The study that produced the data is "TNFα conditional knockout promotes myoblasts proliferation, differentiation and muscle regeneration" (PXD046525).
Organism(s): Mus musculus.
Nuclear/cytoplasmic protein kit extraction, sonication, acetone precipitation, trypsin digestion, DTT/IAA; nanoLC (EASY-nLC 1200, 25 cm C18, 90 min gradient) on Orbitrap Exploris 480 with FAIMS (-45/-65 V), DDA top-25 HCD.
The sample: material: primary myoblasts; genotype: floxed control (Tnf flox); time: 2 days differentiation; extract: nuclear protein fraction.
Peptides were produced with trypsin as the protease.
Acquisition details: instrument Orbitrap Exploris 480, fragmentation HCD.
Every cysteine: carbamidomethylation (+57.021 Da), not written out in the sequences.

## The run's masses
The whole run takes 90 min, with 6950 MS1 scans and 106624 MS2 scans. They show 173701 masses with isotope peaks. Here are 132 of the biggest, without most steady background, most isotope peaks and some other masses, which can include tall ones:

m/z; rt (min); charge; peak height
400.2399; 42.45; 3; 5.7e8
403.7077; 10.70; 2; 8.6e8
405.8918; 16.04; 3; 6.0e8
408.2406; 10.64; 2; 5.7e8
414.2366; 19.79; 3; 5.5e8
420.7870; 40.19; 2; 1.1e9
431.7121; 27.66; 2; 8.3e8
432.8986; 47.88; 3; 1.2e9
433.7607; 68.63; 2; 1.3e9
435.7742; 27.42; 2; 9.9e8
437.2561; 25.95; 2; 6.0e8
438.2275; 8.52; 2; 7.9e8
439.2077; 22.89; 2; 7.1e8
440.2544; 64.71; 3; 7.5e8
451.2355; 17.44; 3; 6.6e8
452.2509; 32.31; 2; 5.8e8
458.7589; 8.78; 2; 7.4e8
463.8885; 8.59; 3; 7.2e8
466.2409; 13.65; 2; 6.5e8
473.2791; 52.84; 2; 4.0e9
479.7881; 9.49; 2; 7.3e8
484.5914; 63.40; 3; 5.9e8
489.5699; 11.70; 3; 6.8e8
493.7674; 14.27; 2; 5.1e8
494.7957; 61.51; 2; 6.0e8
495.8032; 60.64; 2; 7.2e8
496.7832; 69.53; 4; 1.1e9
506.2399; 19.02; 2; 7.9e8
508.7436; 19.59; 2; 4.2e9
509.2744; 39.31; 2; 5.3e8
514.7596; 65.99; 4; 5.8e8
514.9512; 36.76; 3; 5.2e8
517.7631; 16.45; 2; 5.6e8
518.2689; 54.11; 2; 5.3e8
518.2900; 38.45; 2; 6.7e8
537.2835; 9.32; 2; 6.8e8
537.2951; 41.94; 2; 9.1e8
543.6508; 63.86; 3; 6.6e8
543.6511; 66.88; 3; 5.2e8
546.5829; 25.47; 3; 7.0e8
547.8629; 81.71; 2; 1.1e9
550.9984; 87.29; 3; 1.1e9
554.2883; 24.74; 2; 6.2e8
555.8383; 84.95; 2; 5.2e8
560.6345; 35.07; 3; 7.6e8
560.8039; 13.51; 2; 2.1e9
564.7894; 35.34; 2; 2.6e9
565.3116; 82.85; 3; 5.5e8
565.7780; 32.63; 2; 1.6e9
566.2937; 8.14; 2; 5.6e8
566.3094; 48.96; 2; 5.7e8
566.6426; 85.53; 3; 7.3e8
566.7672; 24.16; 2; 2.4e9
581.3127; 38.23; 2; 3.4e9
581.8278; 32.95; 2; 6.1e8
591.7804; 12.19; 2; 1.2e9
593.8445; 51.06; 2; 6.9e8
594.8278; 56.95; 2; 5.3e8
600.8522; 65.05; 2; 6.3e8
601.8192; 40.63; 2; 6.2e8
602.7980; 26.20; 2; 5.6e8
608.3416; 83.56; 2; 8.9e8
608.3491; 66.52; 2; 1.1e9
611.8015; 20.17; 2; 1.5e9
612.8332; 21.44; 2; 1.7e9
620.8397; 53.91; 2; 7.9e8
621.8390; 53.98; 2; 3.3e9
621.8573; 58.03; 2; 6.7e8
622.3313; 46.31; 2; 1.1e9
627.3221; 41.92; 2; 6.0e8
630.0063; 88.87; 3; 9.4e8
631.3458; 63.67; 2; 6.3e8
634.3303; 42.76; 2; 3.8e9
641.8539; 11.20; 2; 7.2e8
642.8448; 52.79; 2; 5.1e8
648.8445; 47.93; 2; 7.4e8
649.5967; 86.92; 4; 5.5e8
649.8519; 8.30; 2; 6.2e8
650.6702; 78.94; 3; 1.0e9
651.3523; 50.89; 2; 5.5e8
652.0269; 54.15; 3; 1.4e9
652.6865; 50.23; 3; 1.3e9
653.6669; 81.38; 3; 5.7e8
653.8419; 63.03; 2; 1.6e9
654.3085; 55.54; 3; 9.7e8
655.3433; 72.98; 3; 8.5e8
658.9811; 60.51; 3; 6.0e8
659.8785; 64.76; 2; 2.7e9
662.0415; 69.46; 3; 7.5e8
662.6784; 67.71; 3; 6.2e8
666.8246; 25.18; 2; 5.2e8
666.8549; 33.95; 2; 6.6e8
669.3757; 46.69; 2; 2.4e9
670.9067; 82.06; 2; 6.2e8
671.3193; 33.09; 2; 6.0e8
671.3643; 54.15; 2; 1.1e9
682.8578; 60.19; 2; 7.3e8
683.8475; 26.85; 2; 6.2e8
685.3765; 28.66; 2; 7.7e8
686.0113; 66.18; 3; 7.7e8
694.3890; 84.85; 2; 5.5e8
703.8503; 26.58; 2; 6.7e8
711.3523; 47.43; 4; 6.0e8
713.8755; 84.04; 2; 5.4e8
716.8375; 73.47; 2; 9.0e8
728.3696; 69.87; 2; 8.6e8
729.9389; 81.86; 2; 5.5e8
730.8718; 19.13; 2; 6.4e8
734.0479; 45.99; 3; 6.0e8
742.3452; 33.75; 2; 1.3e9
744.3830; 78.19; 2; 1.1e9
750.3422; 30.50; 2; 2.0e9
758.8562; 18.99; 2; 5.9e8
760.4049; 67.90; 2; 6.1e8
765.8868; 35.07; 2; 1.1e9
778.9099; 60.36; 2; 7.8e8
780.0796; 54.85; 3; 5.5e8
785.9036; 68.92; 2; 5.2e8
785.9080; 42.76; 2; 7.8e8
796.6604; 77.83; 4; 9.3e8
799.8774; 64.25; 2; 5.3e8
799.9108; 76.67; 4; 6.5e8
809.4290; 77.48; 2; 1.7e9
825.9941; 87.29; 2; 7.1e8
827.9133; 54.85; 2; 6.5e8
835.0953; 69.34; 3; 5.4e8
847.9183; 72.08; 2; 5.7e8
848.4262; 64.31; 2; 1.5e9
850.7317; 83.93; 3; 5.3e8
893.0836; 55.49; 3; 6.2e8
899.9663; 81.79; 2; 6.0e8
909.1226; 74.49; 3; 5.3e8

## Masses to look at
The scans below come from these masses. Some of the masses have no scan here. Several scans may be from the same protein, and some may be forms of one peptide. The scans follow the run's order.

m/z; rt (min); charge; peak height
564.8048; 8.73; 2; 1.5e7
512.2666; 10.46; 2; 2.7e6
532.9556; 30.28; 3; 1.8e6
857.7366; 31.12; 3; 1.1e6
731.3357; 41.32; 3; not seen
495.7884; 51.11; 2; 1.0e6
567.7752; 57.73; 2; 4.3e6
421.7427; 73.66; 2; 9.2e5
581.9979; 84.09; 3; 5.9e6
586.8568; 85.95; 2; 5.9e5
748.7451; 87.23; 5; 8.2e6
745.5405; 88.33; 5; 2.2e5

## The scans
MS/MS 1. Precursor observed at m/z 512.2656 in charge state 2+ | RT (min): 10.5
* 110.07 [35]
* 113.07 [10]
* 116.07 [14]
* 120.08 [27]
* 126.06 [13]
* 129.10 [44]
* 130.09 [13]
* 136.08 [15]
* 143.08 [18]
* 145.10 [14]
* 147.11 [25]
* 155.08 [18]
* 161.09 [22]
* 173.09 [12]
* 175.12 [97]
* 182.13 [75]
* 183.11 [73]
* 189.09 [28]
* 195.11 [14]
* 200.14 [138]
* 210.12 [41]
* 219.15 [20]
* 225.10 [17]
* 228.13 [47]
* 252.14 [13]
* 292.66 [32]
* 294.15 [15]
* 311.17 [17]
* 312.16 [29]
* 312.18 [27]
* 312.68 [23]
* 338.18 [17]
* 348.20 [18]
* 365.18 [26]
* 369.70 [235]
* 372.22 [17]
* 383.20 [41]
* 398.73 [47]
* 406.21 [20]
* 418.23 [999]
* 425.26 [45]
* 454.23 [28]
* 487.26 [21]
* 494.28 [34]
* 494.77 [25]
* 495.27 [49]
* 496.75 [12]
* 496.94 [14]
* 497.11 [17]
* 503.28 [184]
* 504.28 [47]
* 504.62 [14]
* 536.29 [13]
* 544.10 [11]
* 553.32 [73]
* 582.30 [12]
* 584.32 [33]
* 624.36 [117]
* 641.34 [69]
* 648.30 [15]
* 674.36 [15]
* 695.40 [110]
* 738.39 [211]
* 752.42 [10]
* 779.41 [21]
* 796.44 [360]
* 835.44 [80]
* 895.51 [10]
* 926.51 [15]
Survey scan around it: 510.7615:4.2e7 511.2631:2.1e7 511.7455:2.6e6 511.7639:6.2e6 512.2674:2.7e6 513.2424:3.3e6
Possible peptides:
  STPPGPPNTR | 99%
Fragment assignments: int. PG (155.08); a2 (161.09); y1 (175.12); b2 (189.09); int. PP (195.11); int. PPG (252.14); y5^2 (292.66); b4-H2O (365.18); y7^2 (369.70); b4 (383.20); y8^2 (418.23); y4 (487.26); y5 (584.32); y6 (641.34); y7 (738.39); y8 (835.44)

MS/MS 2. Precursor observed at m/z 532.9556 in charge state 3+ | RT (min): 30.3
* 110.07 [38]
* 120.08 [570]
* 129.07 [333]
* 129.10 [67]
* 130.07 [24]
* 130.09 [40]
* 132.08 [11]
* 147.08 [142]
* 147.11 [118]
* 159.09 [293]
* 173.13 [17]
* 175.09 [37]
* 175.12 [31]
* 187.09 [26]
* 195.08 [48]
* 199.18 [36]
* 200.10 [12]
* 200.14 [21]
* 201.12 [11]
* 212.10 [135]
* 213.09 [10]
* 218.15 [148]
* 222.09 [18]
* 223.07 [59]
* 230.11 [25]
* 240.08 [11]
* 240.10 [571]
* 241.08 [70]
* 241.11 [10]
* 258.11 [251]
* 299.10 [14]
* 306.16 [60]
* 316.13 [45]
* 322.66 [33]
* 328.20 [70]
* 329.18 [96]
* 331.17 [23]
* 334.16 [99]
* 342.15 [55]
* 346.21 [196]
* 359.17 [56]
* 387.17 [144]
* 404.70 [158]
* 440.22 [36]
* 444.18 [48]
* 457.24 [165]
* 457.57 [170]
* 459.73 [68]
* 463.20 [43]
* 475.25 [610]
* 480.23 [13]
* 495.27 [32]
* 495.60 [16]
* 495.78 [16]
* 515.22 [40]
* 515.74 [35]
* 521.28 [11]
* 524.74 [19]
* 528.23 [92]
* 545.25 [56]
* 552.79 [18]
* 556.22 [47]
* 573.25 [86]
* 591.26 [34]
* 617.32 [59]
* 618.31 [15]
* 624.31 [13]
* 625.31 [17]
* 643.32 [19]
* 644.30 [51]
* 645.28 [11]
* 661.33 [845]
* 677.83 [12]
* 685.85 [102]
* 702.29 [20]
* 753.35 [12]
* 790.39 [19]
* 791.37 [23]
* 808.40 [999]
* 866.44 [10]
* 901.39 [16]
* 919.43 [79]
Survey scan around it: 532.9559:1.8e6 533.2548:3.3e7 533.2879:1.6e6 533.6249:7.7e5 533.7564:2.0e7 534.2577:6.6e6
Possible peptides: unassigned
Some peaks fit a peptide that may have been co-isolated: EQFWEQAK (2+), giving y1 (147.11); y2 (218.15); b2 (258.11); y3 (346.21); y4 (475.25); b4 (591.26); y5 (661.33); y6 (808.40)

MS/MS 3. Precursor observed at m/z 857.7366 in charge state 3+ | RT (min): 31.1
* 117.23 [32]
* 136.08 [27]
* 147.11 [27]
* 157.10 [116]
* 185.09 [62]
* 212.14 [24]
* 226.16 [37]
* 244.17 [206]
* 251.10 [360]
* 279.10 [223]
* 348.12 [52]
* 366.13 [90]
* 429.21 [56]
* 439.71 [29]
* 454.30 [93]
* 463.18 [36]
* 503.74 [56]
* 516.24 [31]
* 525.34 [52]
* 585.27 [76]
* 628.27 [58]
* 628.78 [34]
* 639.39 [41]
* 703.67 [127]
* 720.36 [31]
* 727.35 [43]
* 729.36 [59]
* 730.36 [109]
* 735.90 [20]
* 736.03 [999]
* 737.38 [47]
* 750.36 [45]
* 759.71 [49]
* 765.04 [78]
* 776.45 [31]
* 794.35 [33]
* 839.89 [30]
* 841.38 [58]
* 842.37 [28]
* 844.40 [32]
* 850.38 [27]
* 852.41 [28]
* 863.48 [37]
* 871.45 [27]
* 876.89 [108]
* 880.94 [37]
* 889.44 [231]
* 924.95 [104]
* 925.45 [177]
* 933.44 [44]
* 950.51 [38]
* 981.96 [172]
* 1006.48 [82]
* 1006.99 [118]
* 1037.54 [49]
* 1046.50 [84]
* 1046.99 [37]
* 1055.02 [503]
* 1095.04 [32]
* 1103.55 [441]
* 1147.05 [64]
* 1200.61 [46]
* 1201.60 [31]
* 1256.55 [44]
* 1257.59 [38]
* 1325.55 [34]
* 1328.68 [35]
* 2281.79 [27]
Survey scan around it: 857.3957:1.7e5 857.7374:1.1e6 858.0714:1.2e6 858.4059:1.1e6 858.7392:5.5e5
Possible peptides:
  DYSPPYAPSHQQYSSSHNAPLPK | 99%
Fragment assignments: Imm-Y (136.08); y1 (147.11); int. SP-CO (157.10); int. SP (185.09); y2-H2O (226.16); y2 (244.17); a2 (251.10); b2 (279.10); b3-H2O (348.12); b3 (366.13); int. PPYA (429.21); y4 (454.30); b4 (463.18); y5 (525.34); y6 (639.39); y13-NH3^2 (720.36); y20^3 (736.03); y21^3 (765.04); y7 (776.45); b7 (794.35); y8 (863.48); y16^2 (889.44); y17^2 (924.95); y17^2 iso1 (925.45); y9 (950.51); y18^2 (1006.48); y18^2 iso1 (1006.99); y10 (1037.54); y19-NH3^2 (1046.50); y19^2 (1055.02); y20-NH3^2 (1095.04); y20^2 (1103.55); y21^2 (1147.05); y11 (1200.61); y12 (1328.68)

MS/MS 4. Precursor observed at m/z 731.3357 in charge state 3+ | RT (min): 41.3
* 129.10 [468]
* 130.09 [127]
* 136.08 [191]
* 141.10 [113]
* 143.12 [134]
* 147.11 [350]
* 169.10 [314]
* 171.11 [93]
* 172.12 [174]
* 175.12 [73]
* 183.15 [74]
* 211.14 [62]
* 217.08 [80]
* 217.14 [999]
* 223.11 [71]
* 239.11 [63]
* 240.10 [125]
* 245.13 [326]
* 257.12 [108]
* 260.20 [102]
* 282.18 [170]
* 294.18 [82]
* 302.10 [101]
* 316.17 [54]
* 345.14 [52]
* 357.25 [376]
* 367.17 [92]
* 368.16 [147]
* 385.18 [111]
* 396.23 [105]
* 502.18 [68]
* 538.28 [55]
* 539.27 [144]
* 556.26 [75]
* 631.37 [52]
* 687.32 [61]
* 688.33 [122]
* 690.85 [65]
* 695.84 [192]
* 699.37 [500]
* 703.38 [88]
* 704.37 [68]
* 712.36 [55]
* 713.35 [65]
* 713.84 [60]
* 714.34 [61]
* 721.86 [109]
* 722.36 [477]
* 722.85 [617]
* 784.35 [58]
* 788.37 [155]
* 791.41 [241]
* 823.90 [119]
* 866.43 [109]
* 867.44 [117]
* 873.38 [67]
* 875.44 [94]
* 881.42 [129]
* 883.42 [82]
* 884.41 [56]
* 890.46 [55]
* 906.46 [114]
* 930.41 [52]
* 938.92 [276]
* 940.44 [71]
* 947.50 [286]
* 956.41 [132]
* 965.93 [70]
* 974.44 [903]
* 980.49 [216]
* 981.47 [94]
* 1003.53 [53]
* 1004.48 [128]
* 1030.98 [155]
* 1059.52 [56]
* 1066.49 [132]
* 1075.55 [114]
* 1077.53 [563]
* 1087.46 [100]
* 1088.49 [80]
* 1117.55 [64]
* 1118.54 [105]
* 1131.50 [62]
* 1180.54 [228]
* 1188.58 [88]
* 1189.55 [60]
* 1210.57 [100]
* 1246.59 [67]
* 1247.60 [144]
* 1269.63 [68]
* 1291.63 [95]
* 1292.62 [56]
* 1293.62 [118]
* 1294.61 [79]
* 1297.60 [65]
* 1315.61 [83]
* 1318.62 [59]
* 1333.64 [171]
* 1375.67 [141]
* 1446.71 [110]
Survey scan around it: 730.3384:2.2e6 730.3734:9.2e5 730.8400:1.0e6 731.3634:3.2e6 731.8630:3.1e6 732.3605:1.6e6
Possible peptides:
  MLADDAEAGAEDEKEVEELK | 99%
Fragment assignments: y1-H2O (129.10); y1-NH3 (130.09); y1 (147.11); a2 (217.14); b2 (245.13); y2 (260.20); int. ADD (302.10); b3 (316.17); y12^2 (688.33); y14^2 (788.37); y15^2 (823.90); y16^2 (881.42); y17-NH3^2 (930.41); y17^2 (938.92); y18-NH3^2 (965.93); y18^2 (974.44); y8 (1003.53); y19^2 (1030.98); y9 (1118.54); y10 (1247.60); y11 (1318.62); y12 (1375.67); y13 (1446.71)
Further peaks fit a co-eluting peptide: AVSEQGVCTLEIR (2+), giving b2 (171.11); y1 (175.12); y5 (631.37); y6 (791.41); y8 (947.50); y9 (1075.55); y11 (1291.63)

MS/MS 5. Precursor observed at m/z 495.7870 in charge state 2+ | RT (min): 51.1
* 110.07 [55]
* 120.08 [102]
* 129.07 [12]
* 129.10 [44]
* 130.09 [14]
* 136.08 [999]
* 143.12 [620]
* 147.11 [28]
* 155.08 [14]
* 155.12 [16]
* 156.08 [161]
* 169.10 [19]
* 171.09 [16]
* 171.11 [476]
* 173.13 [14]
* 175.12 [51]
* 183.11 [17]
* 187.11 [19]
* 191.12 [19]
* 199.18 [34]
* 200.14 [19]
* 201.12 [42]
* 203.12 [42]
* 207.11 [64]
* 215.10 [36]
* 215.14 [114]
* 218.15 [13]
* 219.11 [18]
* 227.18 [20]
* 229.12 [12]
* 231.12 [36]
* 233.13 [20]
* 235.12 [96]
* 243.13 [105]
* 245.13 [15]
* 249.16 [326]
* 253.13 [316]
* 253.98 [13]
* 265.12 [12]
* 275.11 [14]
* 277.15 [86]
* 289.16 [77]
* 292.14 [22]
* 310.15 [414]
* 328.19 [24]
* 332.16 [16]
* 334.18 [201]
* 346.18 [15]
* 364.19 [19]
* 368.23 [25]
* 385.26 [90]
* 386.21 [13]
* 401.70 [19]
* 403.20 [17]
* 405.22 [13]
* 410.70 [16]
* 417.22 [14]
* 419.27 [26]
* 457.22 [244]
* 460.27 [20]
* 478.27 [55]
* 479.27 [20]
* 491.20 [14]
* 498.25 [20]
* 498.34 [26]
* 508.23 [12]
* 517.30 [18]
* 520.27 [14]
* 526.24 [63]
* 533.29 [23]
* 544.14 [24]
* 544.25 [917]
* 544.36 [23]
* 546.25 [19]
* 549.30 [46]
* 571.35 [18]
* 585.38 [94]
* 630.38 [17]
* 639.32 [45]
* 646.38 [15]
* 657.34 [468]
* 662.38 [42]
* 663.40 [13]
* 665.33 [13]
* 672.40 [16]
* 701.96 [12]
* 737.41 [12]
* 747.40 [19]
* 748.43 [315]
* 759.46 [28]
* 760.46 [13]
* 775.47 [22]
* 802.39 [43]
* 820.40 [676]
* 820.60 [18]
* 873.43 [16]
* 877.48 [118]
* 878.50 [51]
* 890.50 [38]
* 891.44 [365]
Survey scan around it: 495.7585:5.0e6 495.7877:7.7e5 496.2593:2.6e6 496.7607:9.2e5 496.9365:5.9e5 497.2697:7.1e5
Possible peptides:
  IEYSIPLR | 99%
Fragment assignments: Imm-Y (136.08); y1 (175.12); a2 (215.14); b2 (243.13); int. YSI-H2O (346.18); int. YSI (364.19); y3-NH3 (368.23); y3 (385.26); y4 (498.34); y5 (585.38); y6 (748.43); y7 (877.48)

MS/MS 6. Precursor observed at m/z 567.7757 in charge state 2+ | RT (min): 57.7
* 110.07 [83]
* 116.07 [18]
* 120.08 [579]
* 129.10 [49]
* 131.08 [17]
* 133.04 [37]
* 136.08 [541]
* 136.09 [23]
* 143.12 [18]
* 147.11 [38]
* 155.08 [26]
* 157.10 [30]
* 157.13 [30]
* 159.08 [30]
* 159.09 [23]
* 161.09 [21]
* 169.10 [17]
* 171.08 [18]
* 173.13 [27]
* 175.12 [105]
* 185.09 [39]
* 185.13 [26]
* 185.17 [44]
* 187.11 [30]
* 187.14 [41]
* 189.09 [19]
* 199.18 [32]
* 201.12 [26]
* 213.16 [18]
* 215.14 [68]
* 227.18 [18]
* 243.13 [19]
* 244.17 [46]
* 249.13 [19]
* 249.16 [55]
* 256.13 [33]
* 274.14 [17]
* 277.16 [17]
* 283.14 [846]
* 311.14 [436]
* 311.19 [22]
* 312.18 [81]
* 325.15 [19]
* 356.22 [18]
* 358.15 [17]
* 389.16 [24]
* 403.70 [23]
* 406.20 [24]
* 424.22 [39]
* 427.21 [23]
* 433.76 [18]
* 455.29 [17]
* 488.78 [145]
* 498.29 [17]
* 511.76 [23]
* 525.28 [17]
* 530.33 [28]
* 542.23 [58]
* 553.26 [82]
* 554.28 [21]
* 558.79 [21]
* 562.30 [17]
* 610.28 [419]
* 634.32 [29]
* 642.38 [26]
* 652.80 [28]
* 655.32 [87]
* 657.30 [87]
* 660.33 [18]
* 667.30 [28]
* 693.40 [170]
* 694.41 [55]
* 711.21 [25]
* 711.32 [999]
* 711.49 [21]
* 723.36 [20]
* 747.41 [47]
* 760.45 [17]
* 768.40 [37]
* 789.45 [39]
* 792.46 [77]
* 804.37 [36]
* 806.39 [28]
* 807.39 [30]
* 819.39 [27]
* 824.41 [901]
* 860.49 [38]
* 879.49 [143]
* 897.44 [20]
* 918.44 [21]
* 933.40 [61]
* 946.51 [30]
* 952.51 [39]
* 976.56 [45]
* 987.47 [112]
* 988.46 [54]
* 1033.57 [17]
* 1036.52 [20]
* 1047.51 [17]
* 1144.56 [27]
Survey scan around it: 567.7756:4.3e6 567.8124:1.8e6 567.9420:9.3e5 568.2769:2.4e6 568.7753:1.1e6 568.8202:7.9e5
Possible peptides:
  FYITGFCAR | 99%
Fragment assignments: Imm-F (120.08); int. TG-CO (131.08); Imm-C(cam) (133.04); Imm-Y (136.08); int. TG (159.08); y1 (175.12); int. IT-CO (187.14); int. IT (215.14); int. YI-CO (249.16); int. YI (277.16); a2 (283.14); b2 (311.14); y3-NH3 (389.16); y7-H2O^2 (403.70); b3 (424.22); b4 (525.28); y4 (553.26); y5 (610.28); y6 (711.32); y7-H2O (806.39); y7 (824.41); y8 (987.47)

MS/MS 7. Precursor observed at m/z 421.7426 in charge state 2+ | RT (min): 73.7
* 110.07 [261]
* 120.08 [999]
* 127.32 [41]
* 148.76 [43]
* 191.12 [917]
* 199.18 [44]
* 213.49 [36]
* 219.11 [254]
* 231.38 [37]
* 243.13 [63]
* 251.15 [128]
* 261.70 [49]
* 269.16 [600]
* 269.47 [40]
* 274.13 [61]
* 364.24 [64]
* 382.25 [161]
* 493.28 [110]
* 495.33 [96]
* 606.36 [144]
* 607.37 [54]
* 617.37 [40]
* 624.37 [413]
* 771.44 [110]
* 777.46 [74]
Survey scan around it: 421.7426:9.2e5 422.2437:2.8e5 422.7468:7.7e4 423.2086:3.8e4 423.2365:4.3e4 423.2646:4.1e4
Possible peptides:
  AFVSKYK | 80%
Fragment assignments: Imm-F (120.08); a2 (191.12); b2 (219.11); y5-H2O (606.36); y5 (624.37); y6 (771.44)

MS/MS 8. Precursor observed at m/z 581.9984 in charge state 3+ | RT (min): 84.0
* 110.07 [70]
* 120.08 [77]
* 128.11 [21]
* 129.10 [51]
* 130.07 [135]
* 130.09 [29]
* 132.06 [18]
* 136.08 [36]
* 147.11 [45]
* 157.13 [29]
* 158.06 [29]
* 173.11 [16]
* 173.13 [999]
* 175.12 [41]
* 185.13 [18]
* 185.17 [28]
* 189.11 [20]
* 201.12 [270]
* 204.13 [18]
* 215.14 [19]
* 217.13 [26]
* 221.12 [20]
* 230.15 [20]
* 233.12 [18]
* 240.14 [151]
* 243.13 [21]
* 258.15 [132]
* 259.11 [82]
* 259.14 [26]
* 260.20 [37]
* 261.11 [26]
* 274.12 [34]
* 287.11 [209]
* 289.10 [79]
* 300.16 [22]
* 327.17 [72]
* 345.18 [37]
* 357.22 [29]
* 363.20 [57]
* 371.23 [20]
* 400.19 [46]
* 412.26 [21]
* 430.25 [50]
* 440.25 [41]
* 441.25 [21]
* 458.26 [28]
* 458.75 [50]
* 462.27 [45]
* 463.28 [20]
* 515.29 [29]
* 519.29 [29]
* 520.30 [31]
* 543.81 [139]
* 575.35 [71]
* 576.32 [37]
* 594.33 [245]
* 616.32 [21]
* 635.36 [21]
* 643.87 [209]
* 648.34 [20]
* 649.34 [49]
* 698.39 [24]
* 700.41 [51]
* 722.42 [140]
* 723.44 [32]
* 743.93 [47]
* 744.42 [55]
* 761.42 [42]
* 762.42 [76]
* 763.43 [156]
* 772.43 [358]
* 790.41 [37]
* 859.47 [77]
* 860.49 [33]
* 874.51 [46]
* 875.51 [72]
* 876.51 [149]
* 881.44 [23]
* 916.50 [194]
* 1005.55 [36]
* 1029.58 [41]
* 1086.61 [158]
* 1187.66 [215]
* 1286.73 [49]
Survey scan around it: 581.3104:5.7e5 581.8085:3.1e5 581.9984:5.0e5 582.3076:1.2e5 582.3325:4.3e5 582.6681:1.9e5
Possible peptides:
  SLGSIVTGLGHFLVTSR | 99%
Fragment assignments: Imm-H (110.07); Imm-F (120.08); a2 (173.13); y1 (175.12); b2 (201.12); a3 (230.15); b3-H2O (240.14); b3 (258.15); b4-H2O (327.17); b4 (345.18); int. GSIV (357.22); y3 (363.20); y7^2 (430.25); b5-H2O (440.25); b5 (458.26); y8^2 (458.75); y4 (462.27); y9^2 (515.29); y10^2 (543.81); y5 (575.35); precursor-NH3^3 (576.32); y11^2 (594.33); y12-NH3^2 (635.36); y12^2 (643.87); y13^2 (700.41); y6 (722.42); y14^2 (743.93); y14^2 iso1 (744.42); y15-H2O^2 (763.43); y15^2 (772.43); y7 (859.47); y8 (916.50); y9 (1029.58); y10 (1086.61); y11 (1187.66); y12 (1286.73)

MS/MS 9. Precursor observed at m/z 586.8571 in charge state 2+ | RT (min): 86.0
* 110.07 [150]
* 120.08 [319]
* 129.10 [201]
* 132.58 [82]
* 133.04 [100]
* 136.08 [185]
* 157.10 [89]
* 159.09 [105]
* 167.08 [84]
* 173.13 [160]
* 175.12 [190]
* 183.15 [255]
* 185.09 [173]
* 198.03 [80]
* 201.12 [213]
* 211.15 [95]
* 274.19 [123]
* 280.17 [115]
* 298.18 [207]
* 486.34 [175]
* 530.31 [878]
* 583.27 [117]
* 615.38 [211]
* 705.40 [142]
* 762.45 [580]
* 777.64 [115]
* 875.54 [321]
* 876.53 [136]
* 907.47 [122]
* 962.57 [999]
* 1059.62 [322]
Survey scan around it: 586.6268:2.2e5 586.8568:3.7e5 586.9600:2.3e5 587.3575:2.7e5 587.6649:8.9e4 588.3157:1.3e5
Possible peptides:
  IPSLFEIVVR | 99%
Fragment assignments: Imm-F (120.08); int. PS-CO (157.10); int. PS-H2O (167.08); int. SL-CO (173.13); y1 (175.12); a2 (183.15); int. PS (185.09); int. SL (201.12); b2 (211.15); y2 (274.19); b3-H2O (280.17); b3 (298.18); y4 (486.34); y9^2 (530.31); y5 (615.38); y6 (762.45); y7 (875.54); y8 (962.57); y9 (1059.62)

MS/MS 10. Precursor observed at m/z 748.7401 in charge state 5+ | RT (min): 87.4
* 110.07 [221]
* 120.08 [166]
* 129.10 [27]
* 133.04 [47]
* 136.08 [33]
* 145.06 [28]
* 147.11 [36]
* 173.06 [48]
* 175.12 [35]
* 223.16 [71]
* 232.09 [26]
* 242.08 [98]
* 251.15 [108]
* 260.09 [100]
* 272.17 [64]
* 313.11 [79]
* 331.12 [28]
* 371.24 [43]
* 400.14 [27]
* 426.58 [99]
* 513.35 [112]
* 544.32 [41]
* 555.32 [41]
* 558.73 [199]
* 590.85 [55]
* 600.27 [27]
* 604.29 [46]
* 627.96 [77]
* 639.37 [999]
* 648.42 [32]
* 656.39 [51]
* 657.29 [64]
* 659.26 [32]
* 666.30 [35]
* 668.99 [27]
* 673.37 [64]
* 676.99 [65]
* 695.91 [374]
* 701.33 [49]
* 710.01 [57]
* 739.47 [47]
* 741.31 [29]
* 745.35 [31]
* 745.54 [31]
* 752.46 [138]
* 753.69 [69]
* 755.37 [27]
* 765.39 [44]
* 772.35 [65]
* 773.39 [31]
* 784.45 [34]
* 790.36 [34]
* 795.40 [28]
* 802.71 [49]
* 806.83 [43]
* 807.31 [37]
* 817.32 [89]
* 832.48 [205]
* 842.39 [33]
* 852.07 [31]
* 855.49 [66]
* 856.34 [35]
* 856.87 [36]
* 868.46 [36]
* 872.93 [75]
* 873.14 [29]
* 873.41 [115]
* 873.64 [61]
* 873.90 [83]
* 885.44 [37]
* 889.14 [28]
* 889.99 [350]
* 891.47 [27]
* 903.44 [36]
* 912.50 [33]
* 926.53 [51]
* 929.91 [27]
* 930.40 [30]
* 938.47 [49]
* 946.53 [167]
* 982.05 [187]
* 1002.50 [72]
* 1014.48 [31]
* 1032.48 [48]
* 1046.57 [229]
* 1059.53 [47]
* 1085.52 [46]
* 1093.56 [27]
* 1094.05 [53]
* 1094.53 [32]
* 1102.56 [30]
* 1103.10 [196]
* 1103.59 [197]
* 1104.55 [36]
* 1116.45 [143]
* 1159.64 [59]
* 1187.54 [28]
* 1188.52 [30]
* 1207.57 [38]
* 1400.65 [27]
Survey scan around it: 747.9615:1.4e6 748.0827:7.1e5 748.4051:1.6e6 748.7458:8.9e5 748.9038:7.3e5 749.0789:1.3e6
Possible peptides:
  HLYTADMFTHGIQSAAHFVMFFAP(ox)WCGHCQR | 25%
  HLYTADMFTHGIQSAAHFVMFFAPW(ox)CGHCQR | 15%
Positional isomers that this scan does not fully resolve.
Fragment assignments, assuming the first: Imm-H (110.07); Imm-F (120.08); Imm-C(cam) (133.04); Imm-Y (136.08); y1 (175.12); a2 (223.16); b2 (251.15); y8^2 (558.73); y4 (600.27); b17^3 (627.96); y5 (657.29); y10-NH3^2 (659.26); b18^3 (676.99); b6 (701.33); b19^3 (710.01); y11^2 (741.31); b20^3 (753.69); b21^3 (802.71); y12^2 (806.83); y6 (817.32); y14^2 (929.91); y8 (1116.45)

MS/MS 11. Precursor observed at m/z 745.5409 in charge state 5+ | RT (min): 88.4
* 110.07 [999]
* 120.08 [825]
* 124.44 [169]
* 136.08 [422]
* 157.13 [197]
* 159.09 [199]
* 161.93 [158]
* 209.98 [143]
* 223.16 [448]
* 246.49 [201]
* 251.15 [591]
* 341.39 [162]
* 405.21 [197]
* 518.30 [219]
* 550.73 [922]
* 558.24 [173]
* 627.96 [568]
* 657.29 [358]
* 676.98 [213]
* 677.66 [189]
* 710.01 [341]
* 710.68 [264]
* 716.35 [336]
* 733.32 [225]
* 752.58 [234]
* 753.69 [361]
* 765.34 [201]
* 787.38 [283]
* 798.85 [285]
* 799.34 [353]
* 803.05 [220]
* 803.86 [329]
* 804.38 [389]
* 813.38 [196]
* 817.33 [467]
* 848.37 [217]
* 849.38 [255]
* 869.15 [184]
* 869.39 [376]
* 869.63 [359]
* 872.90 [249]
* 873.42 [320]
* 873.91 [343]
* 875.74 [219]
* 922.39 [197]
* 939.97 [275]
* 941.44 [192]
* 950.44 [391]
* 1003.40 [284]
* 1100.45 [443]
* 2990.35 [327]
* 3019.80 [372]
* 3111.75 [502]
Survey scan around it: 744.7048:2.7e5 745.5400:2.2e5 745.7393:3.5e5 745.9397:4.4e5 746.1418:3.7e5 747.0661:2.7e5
Possible peptides:
  HLYTADMFTHGIQSAAHFVMFFAPWCGHCQR | 90%
Fragment assignments: Imm-H (110.07); Imm-F (120.08); Imm-Y (136.08); Imm-W (159.09); a2 (223.16); b2 (251.15); y8^2 (550.73); b17^3 (627.96); y5 (657.29); b18^3 (676.98); b19^3 (710.01); y11^2 (733.32); b20^3 (753.69); y12^2 (798.85); y6 (817.33); y13^2 (848.37); b16^2 (872.90); b17^2 (941.44); y7 (1003.40); y8 (1100.45)

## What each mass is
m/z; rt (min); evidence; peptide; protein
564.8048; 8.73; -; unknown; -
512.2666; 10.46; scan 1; STPPGPPNTR; Zc3h4
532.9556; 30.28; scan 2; unknown; -
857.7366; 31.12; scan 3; DYSPPYAPSHQQYSSSHNAPLPK; Zc3h4
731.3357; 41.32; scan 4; MLADDAEAGAEDEKEVEELK; Zc3h4
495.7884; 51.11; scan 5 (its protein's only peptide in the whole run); IEYSIPLR; Dpy19l4 (rests on one peptide)
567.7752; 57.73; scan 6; FYITGFCAR; Zc3h4
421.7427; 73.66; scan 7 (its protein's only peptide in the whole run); AFVSKYK (uncertain); Plag1, if the peptide is right (rests on one peptide)
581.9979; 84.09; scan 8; SLGSIVTGLGHFLVTSR; Cox20
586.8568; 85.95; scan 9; IPSLFEIVVR; Zc3h4
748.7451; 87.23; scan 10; HLYTADMFTHGIQSAAHFVMFFAP(ox)WCGHCQR (only a guess); Txndc5, if the peptide is right
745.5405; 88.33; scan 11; HLYTADMFTHGIQSAAHFVMFFAPWCGHCQR; Txndc5

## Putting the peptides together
- Scans 1, 3, 4, 6 and 9: 5 peptides of Zinc finger CCCH domain-containing protein 4 (Zc3h4, Q6ZPZ3). These scans cover residues 157-179, 426-434, 480-499, 578-587 and 1021-1030 of its 1304 residues.